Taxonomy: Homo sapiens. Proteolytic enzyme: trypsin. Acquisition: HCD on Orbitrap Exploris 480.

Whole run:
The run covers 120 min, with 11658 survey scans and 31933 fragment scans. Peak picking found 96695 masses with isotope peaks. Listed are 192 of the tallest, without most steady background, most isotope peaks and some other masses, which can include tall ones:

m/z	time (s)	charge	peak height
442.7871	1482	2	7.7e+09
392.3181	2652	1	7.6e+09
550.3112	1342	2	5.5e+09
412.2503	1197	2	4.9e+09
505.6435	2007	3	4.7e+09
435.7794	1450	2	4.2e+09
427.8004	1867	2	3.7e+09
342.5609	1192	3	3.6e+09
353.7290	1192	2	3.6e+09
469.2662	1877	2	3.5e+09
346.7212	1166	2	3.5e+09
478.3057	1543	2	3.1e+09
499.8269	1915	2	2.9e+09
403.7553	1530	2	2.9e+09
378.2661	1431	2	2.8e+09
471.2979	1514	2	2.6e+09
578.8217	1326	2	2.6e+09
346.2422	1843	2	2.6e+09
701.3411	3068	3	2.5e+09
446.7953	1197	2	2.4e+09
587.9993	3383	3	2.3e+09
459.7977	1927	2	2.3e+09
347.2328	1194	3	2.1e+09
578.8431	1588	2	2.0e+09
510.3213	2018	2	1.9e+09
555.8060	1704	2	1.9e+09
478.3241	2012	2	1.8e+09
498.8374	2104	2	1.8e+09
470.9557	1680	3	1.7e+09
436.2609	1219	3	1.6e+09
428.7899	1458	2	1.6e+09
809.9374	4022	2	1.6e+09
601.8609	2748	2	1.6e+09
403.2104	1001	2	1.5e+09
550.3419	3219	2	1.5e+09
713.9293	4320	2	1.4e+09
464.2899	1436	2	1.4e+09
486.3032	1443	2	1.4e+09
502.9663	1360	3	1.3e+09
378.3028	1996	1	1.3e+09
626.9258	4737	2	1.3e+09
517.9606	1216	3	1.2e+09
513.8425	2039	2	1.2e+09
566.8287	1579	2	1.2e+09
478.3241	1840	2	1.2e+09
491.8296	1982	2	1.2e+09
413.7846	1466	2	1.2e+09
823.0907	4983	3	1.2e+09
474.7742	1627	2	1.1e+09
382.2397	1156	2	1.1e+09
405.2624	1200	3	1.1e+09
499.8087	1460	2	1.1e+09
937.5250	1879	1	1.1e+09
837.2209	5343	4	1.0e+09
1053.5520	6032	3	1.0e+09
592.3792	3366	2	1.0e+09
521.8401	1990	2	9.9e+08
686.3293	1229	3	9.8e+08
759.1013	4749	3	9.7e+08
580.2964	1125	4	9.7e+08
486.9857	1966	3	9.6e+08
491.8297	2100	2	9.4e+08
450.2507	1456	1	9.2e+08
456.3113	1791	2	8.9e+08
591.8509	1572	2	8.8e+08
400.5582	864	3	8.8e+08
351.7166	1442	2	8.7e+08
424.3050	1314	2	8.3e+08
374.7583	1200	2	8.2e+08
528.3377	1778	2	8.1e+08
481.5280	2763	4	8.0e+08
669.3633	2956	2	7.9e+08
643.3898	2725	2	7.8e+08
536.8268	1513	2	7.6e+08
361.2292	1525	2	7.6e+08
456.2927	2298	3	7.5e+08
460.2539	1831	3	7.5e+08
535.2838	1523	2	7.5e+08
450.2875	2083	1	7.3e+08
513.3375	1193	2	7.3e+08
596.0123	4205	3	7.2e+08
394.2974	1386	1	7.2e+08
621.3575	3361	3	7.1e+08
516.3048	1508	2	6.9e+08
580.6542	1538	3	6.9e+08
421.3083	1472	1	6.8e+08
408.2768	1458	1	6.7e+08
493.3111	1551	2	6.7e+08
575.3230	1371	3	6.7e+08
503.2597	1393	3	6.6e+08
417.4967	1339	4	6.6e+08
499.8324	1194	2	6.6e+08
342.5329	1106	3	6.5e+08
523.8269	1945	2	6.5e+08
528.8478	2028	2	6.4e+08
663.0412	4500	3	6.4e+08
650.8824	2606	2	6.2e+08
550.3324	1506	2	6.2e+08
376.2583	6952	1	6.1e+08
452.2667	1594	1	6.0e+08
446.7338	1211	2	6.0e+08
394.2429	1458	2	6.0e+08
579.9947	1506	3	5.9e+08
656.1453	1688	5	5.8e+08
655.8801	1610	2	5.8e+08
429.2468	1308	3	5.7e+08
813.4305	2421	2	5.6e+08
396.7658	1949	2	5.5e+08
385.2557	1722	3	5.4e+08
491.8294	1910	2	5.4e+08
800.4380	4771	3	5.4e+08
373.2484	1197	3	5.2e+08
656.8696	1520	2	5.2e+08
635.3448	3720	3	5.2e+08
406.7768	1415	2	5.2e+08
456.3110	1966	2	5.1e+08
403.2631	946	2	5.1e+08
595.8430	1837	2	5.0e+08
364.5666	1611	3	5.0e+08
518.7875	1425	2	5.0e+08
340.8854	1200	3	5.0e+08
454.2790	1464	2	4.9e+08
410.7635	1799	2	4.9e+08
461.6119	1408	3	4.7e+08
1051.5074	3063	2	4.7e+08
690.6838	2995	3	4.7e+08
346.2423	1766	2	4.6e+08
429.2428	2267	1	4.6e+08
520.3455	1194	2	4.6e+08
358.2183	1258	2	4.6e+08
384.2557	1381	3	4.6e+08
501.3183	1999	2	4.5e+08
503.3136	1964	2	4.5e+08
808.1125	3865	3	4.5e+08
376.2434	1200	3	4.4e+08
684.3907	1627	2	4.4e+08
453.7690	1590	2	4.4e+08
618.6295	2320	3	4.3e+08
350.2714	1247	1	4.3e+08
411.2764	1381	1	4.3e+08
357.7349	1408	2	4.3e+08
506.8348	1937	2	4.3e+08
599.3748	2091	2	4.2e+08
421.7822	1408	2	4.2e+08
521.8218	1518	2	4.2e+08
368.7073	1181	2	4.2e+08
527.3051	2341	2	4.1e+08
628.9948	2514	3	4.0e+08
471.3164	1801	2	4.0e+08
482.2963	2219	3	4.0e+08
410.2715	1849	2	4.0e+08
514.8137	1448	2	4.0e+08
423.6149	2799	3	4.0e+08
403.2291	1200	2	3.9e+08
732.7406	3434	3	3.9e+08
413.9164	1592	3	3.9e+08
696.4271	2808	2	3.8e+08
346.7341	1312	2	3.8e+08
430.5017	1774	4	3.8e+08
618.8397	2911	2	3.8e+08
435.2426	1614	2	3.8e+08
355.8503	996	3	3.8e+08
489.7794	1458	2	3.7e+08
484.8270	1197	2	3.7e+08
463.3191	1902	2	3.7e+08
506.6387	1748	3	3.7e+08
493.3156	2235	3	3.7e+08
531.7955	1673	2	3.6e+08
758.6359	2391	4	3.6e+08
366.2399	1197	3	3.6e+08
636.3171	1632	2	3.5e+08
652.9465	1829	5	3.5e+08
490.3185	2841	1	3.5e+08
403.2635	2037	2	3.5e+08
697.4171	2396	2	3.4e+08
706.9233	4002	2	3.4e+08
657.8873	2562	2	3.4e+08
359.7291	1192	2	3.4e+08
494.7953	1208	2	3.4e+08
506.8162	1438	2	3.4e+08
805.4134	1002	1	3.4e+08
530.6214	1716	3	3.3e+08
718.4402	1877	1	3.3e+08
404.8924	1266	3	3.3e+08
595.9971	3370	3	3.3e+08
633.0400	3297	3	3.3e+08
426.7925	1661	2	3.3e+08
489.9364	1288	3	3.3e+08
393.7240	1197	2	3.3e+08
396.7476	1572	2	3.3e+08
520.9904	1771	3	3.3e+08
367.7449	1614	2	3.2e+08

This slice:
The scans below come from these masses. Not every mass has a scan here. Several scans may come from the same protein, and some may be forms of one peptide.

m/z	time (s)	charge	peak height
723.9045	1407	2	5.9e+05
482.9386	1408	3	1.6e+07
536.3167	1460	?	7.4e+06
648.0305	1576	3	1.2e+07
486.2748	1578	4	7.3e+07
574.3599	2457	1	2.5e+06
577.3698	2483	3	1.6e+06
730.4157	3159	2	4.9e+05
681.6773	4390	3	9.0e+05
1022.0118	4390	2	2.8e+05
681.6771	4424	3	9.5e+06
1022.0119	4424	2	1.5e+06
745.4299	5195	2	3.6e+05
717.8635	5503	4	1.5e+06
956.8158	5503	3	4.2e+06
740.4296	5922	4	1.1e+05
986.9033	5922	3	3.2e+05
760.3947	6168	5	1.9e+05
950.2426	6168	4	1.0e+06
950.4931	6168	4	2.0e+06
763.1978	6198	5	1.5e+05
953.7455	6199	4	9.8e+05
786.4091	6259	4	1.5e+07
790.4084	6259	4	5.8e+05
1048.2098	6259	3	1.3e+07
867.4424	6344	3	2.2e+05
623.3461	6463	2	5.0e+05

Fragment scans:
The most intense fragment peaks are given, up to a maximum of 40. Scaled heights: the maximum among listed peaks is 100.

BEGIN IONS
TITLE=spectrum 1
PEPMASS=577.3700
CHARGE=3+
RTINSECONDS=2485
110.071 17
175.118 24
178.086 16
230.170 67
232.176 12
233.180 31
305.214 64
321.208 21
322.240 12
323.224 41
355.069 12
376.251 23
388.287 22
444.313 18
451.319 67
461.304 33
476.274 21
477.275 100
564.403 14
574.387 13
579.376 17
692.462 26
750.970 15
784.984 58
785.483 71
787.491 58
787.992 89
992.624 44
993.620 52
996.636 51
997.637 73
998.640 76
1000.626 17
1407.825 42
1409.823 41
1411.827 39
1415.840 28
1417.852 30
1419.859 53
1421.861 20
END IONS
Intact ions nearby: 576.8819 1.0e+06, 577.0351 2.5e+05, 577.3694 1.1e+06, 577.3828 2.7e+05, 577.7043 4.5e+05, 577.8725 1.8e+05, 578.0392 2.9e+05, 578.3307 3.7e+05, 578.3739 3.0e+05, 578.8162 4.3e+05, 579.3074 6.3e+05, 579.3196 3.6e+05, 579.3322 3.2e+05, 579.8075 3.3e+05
Candidate sequences:
1) (tmtpro)-ATK(tmtpro)EQLK(tmtpro): 0.90
Explained peaks: 451.319 -> y1, 305.214 -> whole tag, 692.462 -> y3, 376.251 -> b1, 564.403 -> y2

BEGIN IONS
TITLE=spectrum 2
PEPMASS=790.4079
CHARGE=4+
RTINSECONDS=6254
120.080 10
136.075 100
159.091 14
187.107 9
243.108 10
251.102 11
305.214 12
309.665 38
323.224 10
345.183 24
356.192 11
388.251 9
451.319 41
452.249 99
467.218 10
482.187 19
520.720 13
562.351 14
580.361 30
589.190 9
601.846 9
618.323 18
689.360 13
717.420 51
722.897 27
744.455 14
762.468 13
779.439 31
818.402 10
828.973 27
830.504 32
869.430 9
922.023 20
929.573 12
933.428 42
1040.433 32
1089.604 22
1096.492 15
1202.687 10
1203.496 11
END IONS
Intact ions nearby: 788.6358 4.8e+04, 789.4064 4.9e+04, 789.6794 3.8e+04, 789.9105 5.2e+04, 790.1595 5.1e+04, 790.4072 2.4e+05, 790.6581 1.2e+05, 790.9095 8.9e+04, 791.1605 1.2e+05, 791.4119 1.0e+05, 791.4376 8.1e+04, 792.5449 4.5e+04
Candidate sequences:
1) (tmtpro)-M(ox)P(ox)C(cam)AEDYLSVVLNQLC(cam)VLHEK(tmtpro): 0.70
Explained peaks: 136.075 -> imm(Y), 452.249 -> b1, 717.420 -> y3, 451.319 -> y1, 1040.433 -> b6, 830.504 -> y4, 779.439 -> y10^2+, 580.361 -> y2, 828.973 -> y11^2+, 722.897 -> y9^2+, 1089.604 -> y6, 922.023 -> y13^2+, 562.351 -> y2-18, 305.214 -> whole tag, 929.573 -> y5, 356.192 -> internal LNQ, 1203.496 -> b7, 243.108 -> internal NQ, 1202.687 -> y7, 601.846 -> y7^2+, 187.107 -> internal SV, 589.190 -> internal P(ox)C(cam)AED

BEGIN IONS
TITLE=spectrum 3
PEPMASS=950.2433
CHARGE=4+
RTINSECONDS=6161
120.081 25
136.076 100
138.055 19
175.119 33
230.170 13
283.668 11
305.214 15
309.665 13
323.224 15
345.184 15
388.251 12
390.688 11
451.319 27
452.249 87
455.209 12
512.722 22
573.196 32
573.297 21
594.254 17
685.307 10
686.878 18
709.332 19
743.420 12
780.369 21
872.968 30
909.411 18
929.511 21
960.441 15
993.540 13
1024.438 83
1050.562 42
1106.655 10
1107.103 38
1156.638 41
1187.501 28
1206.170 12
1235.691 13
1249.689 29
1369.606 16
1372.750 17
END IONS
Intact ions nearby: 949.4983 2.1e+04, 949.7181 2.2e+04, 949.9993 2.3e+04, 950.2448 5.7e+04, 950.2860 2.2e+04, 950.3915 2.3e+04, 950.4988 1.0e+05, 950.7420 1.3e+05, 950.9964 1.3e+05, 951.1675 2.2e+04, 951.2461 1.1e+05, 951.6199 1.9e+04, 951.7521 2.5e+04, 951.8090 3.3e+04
Candidate sequences:
1) (tmtpro)-M(ox)PC(cam)AEDYLSVVLNQLC(cam)VLHEK(tmtpro)TPVSDR: 0.99
Explained peaks: 136.076 -> imm(Y), 452.249 -> b1, 1024.438 -> b6, 1050.562 -> y15^2+, 1156.638 -> y17^2+, 1107.103 -> y16^2+, 175.119 -> y1, 573.196 -> internal PC(cam)AED, 872.968 -> y12^2+, 1249.689 -> y19^2+, 1187.501 -> b7, 929.511 -> y13^2+, 780.369 -> b4, 573.297 -> y5, 709.332 -> b3, 686.878 -> y9^2+, 909.411 -> b5, 1372.750 -> y9, 1369.606 -> b9-18, 960.441 -> b6-64, 305.214 -> whole tag, 1235.691 -> y8, 993.540 -> y14^2+, 743.420 -> y10^2+, 1206.170 -> y18^2+, 1106.655 -> y7

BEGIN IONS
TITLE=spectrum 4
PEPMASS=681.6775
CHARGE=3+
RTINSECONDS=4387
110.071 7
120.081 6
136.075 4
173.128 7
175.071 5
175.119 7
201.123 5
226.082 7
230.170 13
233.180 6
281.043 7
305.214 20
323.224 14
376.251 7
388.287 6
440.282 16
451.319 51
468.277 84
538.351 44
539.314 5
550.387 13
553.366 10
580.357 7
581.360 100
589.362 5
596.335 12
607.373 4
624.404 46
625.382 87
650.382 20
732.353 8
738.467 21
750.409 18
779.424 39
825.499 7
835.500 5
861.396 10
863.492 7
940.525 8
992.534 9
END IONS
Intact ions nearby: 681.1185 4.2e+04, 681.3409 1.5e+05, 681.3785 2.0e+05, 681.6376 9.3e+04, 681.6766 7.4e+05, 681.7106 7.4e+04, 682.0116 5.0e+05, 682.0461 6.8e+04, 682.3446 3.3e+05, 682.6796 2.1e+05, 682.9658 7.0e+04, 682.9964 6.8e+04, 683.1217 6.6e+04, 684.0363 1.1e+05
Candidate sequences:
1) (tmtpro)-YIC(triox)ENQDSISSK(tmtpro): 0.90
Explained peaks: 581.360 -> b2, 625.382 -> y3, 468.277 -> b1, 451.319 -> y1, 538.351 -> y2, 738.467 -> y4, 305.214 -> whole tag, 440.282 -> a1, 861.396 -> b4, 553.366 -> a2, 732.353 -> b3, 940.525 -> y6, 281.043 -> internal C(triox)E, 173.128 -> internal SI-28, 825.499 -> y5, 201.123 -> internal SI, 175.071 -> internal SS, 607.373 -> y3-18, 136.075 -> imm(Y)

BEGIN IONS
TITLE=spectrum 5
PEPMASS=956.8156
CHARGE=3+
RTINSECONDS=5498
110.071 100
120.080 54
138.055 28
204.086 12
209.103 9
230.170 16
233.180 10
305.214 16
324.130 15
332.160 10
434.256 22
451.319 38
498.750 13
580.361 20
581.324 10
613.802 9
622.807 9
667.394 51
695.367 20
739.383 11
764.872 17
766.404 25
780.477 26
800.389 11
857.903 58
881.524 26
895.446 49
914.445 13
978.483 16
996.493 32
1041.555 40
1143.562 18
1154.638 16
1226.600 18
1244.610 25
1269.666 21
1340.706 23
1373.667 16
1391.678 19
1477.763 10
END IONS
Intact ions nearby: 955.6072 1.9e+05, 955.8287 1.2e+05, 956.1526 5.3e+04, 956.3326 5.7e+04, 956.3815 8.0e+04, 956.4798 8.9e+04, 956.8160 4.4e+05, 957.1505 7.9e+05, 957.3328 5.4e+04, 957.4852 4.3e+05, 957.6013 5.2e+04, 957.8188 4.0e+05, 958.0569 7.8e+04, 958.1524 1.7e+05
Candidate sequences:
1) (tmtpro)-EFNAETFTFHADIC(cam)TLSEK(tmtpro): 0.99
Explained peaks: 110.071 -> imm(H), 857.903 -> b12^2+, 120.080 -> imm(F), 667.394 -> y3, 895.446 -> b5, 1041.555 -> y6, 451.319 -> y1, 996.493 -> b6, 881.524 -> y5, 780.477 -> y4, 1244.610 -> b8, 766.404 -> b4, 1340.706 -> y9, 434.256 -> b1, 1269.666 -> y8, 695.367 -> b3, 580.361 -> y2, 1391.678 -> b9, 1226.600 -> b8-18, 1143.562 -> b7, 764.872 -> b10^2+, 1373.667 -> b9-18, 305.214 -> whole tag, 1154.638 -> y7, 978.483 -> b6-18, 324.130 -> internal HAD, 914.445 -> b13^2+, 800.389 -> b11^2+, 739.383 -> y10^2+, 581.324 -> b2, 1477.763 -> y10, 209.103 -> internal HA

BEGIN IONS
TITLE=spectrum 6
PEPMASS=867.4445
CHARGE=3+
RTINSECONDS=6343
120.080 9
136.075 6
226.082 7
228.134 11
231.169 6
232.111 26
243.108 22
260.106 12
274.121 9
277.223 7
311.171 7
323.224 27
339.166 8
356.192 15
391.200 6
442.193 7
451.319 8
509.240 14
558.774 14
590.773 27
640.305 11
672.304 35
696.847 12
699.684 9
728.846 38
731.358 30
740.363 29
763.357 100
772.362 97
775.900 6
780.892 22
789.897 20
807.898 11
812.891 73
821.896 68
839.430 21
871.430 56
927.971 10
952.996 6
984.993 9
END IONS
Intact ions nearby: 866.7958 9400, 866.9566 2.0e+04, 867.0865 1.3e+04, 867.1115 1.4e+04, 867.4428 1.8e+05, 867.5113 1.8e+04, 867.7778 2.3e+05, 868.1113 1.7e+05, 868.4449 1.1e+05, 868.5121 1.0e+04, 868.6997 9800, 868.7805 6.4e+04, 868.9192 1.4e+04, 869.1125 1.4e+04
Candidate sequences:
1) (tmtpro)-RM(ox)PC(cam)AEDYLSVVLNQLC(cam)VL: 0.75
2) (tmtpro)-RMP(ox)C(cam)AEDYLSVVLNQLC(cam)VL: 0.25
The doubt is over which residue is modified.
Explained peaks for the first candidate: 763.357 -> b10-18^2+, 772.362 -> b10^2+, 812.891 -> b11-18^2+, 821.896 -> b11^2+, 871.430 -> b12^2+, 728.846 -> b9^2+, 672.304 -> b8^2+, 590.773 -> b7^2+, 232.111 -> internal C(cam)V-28, 243.108 -> internal NQ, 356.192 -> internal LNQ, 260.106 -> internal C(cam)V, 228.134 -> internal LN, 927.971 -> b13^2+, 274.121 -> internal LC(cam), 984.993 -> b14^2+, 136.075 -> imm(Y), 391.200 -> y3, 231.169 -> y2

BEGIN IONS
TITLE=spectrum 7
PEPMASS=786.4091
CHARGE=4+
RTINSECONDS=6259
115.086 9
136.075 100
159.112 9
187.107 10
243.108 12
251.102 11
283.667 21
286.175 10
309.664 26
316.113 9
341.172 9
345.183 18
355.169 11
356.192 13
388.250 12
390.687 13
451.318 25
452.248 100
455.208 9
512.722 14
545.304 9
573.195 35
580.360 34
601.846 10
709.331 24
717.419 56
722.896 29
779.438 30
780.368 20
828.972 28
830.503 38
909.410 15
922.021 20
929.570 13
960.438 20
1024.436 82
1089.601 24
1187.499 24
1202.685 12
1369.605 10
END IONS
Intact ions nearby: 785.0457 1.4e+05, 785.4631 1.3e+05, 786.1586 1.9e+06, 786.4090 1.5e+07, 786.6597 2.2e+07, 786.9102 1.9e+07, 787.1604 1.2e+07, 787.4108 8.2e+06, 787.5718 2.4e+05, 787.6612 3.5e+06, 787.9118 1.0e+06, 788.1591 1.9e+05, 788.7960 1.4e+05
Compared with scan 3, this peptide measures about 655.34 Da lighter. Recurring here: that scan's b1, b3, b4, b5, b6 and b7. Shifted by that mass, divided by the ion's charge: that scan's y7 to 451.318 (y1 here), y8 to 580.360 (y2 here), y9 to 717.419 (y3 here), y12^2+ to 545.304 (y6^2+ here), y13^2+ to 601.846 (y7^2+ here).
Candidate sequences:
1) (tmtpro)-M(ox)PC(cam)AEDYLSVVLNQLC(cam)VLHEK(tmtpro): 0.99
Explained peaks: 136.075 -> imm(Y), 452.248 -> b1, 1024.436 -> b6, 717.419 -> y3, 830.503 -> y4, 573.195 -> internal PC(cam)AED, 580.360 -> y2, 779.438 -> y10^2+, 722.896 -> y9^2+, 828.972 -> y11^2+, 451.318 -> y1, 1089.601 -> y6, 709.331 -> b3, 1187.499 -> b7, 780.368 -> b4, 922.021 -> y13^2+, 960.438 -> b6-64, 909.410 -> b5, 929.570 -> y5, 356.192 -> internal LNQ, 243.108 -> internal NQ, 1202.685 -> y7, 1369.605 -> b9-18, 601.846 -> y7^2+, 187.107 -> internal SV, 286.175 -> internal SVV, 159.112 -> internal SV-28, 316.113 -> internal AED, 545.304 -> y6^2+

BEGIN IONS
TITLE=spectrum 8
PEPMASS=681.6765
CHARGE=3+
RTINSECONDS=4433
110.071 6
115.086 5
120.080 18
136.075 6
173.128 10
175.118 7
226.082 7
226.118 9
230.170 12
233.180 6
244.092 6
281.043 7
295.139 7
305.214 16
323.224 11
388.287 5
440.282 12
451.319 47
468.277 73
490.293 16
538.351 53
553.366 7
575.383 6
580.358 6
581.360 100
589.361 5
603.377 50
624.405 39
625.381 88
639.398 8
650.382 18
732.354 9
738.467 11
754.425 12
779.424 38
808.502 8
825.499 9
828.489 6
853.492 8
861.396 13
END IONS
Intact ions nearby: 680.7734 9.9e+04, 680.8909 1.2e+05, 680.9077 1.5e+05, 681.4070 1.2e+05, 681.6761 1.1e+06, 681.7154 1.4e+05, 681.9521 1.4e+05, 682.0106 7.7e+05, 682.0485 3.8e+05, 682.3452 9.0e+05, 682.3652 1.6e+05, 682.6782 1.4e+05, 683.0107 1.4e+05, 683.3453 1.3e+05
Same precursor as scan 4. The peaks in common include that scan's b2, b3, b4, y1, y2, y3, y4 and y5.
Candidate sequences:
1) (tmtpro)-YIC(triox)ENQDSISSK(tmtpro): 0.90
Explained peaks: 581.360 -> b2, 625.381 -> y3, 468.277 -> b1, 538.351 -> y2, 451.319 -> y1, 305.214 -> whole tag, 861.396 -> b4, 440.282 -> a1, 738.467 -> y4, 732.354 -> b3, 825.499 -> y5, 281.043 -> internal C(triox)E, 226.082 -> internal EN-18, 553.366 -> a2, 136.075 -> imm(Y), 244.092 -> internal EN

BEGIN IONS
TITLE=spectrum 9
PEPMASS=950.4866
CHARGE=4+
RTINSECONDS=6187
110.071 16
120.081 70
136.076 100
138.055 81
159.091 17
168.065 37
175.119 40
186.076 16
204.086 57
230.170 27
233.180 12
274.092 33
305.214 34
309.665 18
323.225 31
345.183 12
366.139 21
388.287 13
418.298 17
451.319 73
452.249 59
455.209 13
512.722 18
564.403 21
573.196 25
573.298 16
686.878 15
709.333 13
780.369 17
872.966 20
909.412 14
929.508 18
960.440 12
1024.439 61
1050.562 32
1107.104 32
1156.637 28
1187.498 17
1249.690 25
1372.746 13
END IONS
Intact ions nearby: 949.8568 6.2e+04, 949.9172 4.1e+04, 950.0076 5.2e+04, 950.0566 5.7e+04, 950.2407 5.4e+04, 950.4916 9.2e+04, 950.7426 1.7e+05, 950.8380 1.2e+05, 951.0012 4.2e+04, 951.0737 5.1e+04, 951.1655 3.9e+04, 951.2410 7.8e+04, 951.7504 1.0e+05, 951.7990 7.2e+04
Candidate sequences:
1) (tmtpro)-M(ox)PC(cam)AEDYLSVVLNQLC(cam)VLHEK(tmtpro)TPVSDR via the M+1 peak: 0.90
Explained peaks: 136.076 -> imm(Y), 1024.439 -> b6, 452.249 -> b1, 175.119 -> y1, 305.214 -> whole tag, 1050.562 -> y15^2+, 1107.104 -> y16^2+, 1156.637 -> y17^2+, 1249.690 -> y19^2+, 573.196 -> internal PC(cam)AED, 872.966 -> y12^2+, 929.508 -> y13^2+, 1187.498 -> b7, 780.369 -> b4, 573.298 -> y5, 110.071 -> imm(H), 686.878 -> y9^2+, 909.412 -> b5, 1372.746 -> y9, 709.333 -> b3, 960.440 -> b6-64

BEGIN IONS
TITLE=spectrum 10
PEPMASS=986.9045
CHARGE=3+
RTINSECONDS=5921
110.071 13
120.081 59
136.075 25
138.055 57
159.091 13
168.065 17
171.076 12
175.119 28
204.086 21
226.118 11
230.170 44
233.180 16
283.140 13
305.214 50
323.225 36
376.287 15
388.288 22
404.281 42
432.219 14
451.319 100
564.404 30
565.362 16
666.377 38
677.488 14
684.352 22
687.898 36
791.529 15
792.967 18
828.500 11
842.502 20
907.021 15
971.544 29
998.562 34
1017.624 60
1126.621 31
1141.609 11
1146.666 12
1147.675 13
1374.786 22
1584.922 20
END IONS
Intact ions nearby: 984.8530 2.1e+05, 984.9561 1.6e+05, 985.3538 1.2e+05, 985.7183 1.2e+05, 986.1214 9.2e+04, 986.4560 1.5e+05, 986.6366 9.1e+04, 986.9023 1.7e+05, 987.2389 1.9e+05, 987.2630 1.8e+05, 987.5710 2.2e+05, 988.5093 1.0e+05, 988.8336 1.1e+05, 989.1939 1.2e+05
Candidate sequences:
1) (tmtpro)-VFDEFK(tmtpro)PLVEEPQ(deam)NLIK(tmtpro): 0.90
2) (tmtpro)-VFDEFK(tmtpro)PLVEEPQN(deam)LIK(tmtpro): 0.05
The doubt is over which residue is modified.
Explained peaks for the first candidate: 451.319 -> y1, 1017.624 -> y6, 120.081 -> imm(F), 305.214 -> whole tag, 404.281 -> b1, 666.377 -> b3, 687.898 -> b6^2+, 564.404 -> y2, 971.544 -> b11^2+, 1374.786 -> b6, 842.502 -> b9^2+, 1584.922 -> b8, 792.967 -> b8^2+, 791.529 -> y4, 907.021 -> b10^2+, 376.287 -> a1, 677.488 -> y3, 1147.675 -> y7 iso1, 1146.666 -> y7, 1141.609 -> b14^2+

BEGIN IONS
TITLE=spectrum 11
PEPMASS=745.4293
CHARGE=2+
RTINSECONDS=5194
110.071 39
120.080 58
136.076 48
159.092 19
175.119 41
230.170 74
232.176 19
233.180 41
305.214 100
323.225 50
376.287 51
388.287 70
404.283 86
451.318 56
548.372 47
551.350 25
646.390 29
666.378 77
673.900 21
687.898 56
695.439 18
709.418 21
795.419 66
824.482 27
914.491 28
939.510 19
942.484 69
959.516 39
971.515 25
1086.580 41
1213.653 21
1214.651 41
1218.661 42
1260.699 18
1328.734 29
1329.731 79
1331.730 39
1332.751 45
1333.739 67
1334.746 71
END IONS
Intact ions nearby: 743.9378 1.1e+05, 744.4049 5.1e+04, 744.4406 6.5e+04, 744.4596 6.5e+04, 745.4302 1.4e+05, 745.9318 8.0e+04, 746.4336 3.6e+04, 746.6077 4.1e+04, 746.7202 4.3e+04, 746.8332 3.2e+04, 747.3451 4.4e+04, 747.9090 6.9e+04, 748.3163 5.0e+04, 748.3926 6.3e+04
Compared with scan 10, the neutral mass is about 1468.85 Da lighter. Recurring here: that scan's b1, b3 and b6^2+.
Candidate sequences:
1) (tmtpro)-VFDEFK(tmtpro)P: 0.99
Explained peaks: 305.214 -> whole tag, 404.283 -> b1, 666.378 -> b3, 942.484 -> b5, 795.419 -> b4, 120.080 -> imm(F), 687.898 -> b6^2+, 376.287 -> a1, 548.372 -> y2, 1086.580 -> y6, 914.491 -> a5, 824.482 -> y4, 551.350 -> b2, 709.418 -> internal EFK(tmtpro), 939.510 -> y5, 695.439 -> y3

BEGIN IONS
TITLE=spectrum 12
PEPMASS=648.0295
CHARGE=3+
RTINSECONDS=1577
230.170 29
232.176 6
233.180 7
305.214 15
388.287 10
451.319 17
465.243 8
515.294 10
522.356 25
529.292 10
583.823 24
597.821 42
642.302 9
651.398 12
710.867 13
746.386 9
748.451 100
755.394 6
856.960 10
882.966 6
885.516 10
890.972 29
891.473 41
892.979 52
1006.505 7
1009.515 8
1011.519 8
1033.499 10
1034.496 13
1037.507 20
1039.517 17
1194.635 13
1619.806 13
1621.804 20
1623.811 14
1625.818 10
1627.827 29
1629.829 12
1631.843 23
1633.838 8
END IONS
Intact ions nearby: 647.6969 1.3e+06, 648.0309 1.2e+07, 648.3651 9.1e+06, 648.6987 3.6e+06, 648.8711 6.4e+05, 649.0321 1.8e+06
Candidate sequences:
1) (tmtpro)-C(cam)C(cam)K(tmtpro)HPEAK(tmtpro): 0.99
Explained peaks: 748.451 -> y4, 597.821 -> b4^2+, 522.356 -> y2, 451.319 -> y1, 305.214 -> whole tag, 710.867 -> b6^2+, 1194.635 -> b4, 651.398 -> y3, 885.516 -> y5, 529.292 -> b3^2+, 746.386 -> b7^2+, 465.243 -> b1

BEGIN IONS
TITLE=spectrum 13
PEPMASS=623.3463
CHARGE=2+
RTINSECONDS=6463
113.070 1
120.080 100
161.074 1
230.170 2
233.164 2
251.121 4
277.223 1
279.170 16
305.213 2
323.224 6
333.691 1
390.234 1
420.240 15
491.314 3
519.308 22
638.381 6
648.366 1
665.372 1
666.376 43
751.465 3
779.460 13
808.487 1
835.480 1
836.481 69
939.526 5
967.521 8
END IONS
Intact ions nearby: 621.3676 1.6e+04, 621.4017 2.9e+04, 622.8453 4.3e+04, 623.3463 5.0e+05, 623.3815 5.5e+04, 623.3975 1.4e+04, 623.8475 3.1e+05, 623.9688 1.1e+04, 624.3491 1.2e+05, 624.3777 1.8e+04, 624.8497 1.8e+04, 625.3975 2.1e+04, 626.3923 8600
Candidate sequences:
1) (tmtpro)-DVFLGMFL: 0.99
Explained peaks: 120.080 -> imm(F), 836.481 -> b5, 666.376 -> b3, 519.308 -> b2, 279.170 -> y2, 420.240 -> b1, 779.460 -> b4, 967.521 -> b6, 638.381 -> a3, 939.526 -> a6, 491.314 -> a2, 751.465 -> a4, 305.213 -> whole tag, 648.366 -> b3-18, 808.487 -> a5

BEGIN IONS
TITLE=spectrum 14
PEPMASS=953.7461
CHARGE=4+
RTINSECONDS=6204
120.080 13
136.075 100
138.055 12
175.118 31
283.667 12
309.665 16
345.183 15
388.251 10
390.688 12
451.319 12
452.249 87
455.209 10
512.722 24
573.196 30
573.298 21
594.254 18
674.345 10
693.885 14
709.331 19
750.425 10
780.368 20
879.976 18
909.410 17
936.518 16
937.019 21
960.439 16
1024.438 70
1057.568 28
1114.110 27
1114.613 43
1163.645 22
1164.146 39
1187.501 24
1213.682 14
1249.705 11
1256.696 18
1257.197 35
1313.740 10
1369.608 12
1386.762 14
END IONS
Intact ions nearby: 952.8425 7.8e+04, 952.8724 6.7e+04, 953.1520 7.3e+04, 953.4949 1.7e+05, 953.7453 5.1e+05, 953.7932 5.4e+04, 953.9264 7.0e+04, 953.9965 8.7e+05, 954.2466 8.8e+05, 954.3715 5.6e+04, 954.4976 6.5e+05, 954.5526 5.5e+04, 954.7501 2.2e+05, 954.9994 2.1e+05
Against scan 3, the neutral mass is about 14.01 Da heavier. Shared peaks include that scan's b1, b3, b4, b5, b6, b7, y1 and y5. Shifted by that mass, divided by the ion's charge: scan 3's y8 to 1249.705, y9 to 1386.762, y9^2+ to 693.885, y10^2+ to 750.425, y12^2+ to 879.976.
Candidate sequences:
1) (tmtpro)-M(ox)PC(cam)AEDYLSVVLNQLC(cam)VLHE(me)K(tmtpro)TPVSDR: 0.90
Explained peaks: 136.075 -> imm(Y), 452.249 -> b1, 1024.438 -> b6, 1114.613 -> y16^2+ iso1, 1164.146 -> y17^2+ iso1, 1257.197 -> y19^2+ iso1, 175.118 -> y1, 573.196 -> internal PC(cam)AED, 1057.568 -> y15^2+, 1114.110 -> y16^2+, 1187.501 -> b7, 1163.645 -> y17^2+, 573.298 -> y5, 937.019 -> y13^2+ iso1, 780.368 -> b4, 709.331 -> b3, 879.976 -> y12^2+, 1256.696 -> y19^2+, 909.410 -> b5, 960.439 -> b6-64, 936.518 -> y13^2+, 693.885 -> y9^2+, 1386.762 -> y9, 1369.608 -> b9-18, 1249.705 -> y8, 750.425 -> y10^2+, 674.345 -> y6

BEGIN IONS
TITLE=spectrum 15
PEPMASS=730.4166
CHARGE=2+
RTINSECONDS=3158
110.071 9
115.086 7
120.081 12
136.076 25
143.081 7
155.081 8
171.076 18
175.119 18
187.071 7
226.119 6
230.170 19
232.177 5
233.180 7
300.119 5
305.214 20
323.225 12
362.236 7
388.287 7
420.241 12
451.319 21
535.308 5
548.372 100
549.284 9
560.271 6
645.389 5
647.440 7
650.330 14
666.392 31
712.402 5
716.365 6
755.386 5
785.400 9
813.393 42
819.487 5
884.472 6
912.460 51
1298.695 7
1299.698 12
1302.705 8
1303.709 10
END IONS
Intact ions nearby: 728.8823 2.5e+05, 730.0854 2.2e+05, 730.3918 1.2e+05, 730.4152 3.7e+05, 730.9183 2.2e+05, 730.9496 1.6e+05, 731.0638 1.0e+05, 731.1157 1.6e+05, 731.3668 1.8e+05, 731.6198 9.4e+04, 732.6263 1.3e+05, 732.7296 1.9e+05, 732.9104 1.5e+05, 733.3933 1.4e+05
Candidate sequences:
1) (tmtpro)-DETYVPK(tmtpro): 0.99
Explained peaks: 548.372 -> y2, 912.460 -> b5, 813.393 -> b4, 136.076 -> imm(Y), 451.319 -> y1, 305.214 -> whole tag, 650.330 -> b3, 420.241 -> b1, 785.400 -> a4, 549.284 -> b2, 647.440 -> y3, 884.472 -> a5

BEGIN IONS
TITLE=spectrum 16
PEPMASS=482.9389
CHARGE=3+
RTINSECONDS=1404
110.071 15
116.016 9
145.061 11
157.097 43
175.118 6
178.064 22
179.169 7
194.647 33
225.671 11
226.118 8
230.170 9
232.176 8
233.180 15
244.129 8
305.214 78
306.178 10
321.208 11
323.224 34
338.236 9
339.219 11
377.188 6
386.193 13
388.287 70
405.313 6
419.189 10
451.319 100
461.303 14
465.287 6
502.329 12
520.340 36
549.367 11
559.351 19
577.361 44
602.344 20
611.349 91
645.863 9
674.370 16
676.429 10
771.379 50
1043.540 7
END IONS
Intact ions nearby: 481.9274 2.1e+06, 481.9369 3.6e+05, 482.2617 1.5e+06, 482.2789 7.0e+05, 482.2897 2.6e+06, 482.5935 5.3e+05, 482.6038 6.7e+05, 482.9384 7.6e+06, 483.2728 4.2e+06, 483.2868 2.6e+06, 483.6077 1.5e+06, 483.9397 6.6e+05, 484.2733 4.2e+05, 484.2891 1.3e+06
Candidate sequences:
1) VGSK(tmtpro)C(cam)C(cam)K(tmtpro): 0.99
Explained peaks: 451.319 -> y1, 611.349 -> y2, 305.214 -> whole tag, 771.379 -> y3, 577.361 -> internal GSK(tmtpro), 157.097 -> b2, 520.340 -> internal SK(tmtpro), 602.344 -> y4^2+, 559.351 -> internal GSK(tmtpro)-18, 674.370 -> y6^2+, 386.193 -> y3^2+, 502.329 -> internal SK(tmtpro)-18, 145.061 -> internal GS, 676.429 -> b4, 306.178 -> y2^2+, 645.863 -> y5^2+, 244.129 -> b3, 226.118 -> b3-18

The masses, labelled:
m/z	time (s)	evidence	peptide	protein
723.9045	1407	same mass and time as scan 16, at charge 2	VGSK(tmtpro)C(cam)C(cam)K(tmtpro)	ALB
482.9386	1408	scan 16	VGSK(tmtpro)C(cam)C(cam)K(tmtpro)	ALB
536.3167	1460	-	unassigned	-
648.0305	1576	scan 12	(tmtpro)-C(cam)C(cam)K(tmtpro)HPEAK(tmtpro)	ALB
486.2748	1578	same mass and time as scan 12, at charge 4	(tmtpro)-C(cam)C(cam)K(tmtpro)HPEAK(tmtpro)	ALB
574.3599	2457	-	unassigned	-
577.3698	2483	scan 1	(tmtpro)-ATK(tmtpro)EQLK(tmtpro)	ALB
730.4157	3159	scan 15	(tmtpro)-DETYVPK(tmtpro)	ALB
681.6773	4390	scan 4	(tmtpro)-YIC(triox)ENQDSISSK(tmtpro)	ALB
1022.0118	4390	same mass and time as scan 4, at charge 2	(tmtpro)-YIC(triox)ENQDSISSK(tmtpro)	ALB
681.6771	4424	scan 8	(tmtpro)-YIC(triox)ENQDSISSK(tmtpro)	ALB
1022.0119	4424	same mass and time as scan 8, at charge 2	(tmtpro)-YIC(triox)ENQDSISSK(tmtpro)	ALB
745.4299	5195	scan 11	(tmtpro)-VFDEFK(tmtpro)P	ALB
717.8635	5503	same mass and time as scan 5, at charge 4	(tmtpro)-EFNAETFTFHADIC(cam)TLSEK(tmtpro)	ALB
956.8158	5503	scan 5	(tmtpro)-EFNAETFTFHADIC(cam)TLSEK(tmtpro)	ALB
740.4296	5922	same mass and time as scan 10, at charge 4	(tmtpro)-VFDEFK(tmtpro)PLVEEPQ(deam)NLIK(tmtpro) (site uncertain)	ALB
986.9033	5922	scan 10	(tmtpro)-VFDEFK(tmtpro)PLVEEPQ(deam)NLIK(tmtpro) (site uncertain)	ALB
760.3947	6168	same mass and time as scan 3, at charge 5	(tmtpro)-M(ox)PC(cam)AEDYLSVVLNQLC(cam)VLHEK(tmtpro)TPVSDR	ALB
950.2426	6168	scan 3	(tmtpro)-M(ox)PC(cam)AEDYLSVVLNQLC(cam)VLHEK(tmtpro)TPVSDR	ALB
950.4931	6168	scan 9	(tmtpro)-M(ox)PC(cam)AEDYLSVVLNQLC(cam)VLHEK(tmtpro)TPVSDR via the M+1 peak	ALB
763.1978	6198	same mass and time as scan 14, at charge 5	(tmtpro)-M(ox)PC(cam)AEDYLSVVLNQLC(cam)VLHE(me)K(tmtpro)TPVSDR	ALB
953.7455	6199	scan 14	(tmtpro)-M(ox)PC(cam)AEDYLSVVLNQLC(cam)VLHE(me)K(tmtpro)TPVSDR	ALB
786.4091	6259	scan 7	(tmtpro)-M(ox)PC(cam)AEDYLSVVLNQLC(cam)VLHEK(tmtpro)	ALB
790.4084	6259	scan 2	(tmtpro)-M(ox)P(ox)C(cam)AEDYLSVVLNQLC(cam)VLHEK(tmtpro) (uncertain)	ALB, if the peptide is right
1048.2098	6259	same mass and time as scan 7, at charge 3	(tmtpro)-M(ox)PC(cam)AEDYLSVVLNQLC(cam)VLHEK(tmtpro)	ALB
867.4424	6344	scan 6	(tmtpro)-RM(ox)PC(cam)AEDYLSVVLNQLC(cam)VL (site uncertain)	ALB
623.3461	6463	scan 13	(tmtpro)-DVFLGMFL	ALB

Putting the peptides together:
- Scans 1, 3, 4, 5, 6, 7, 8, 9, 10, 11, 12, 13, 14, 15 and 16: 12 peptides of Albumin (ALB, P02768). These scans cover residues 287-298, 348-355, 397-413, 457-496, 518-543 and 563-569 of its 609 residues. Scan 2 may belong here too.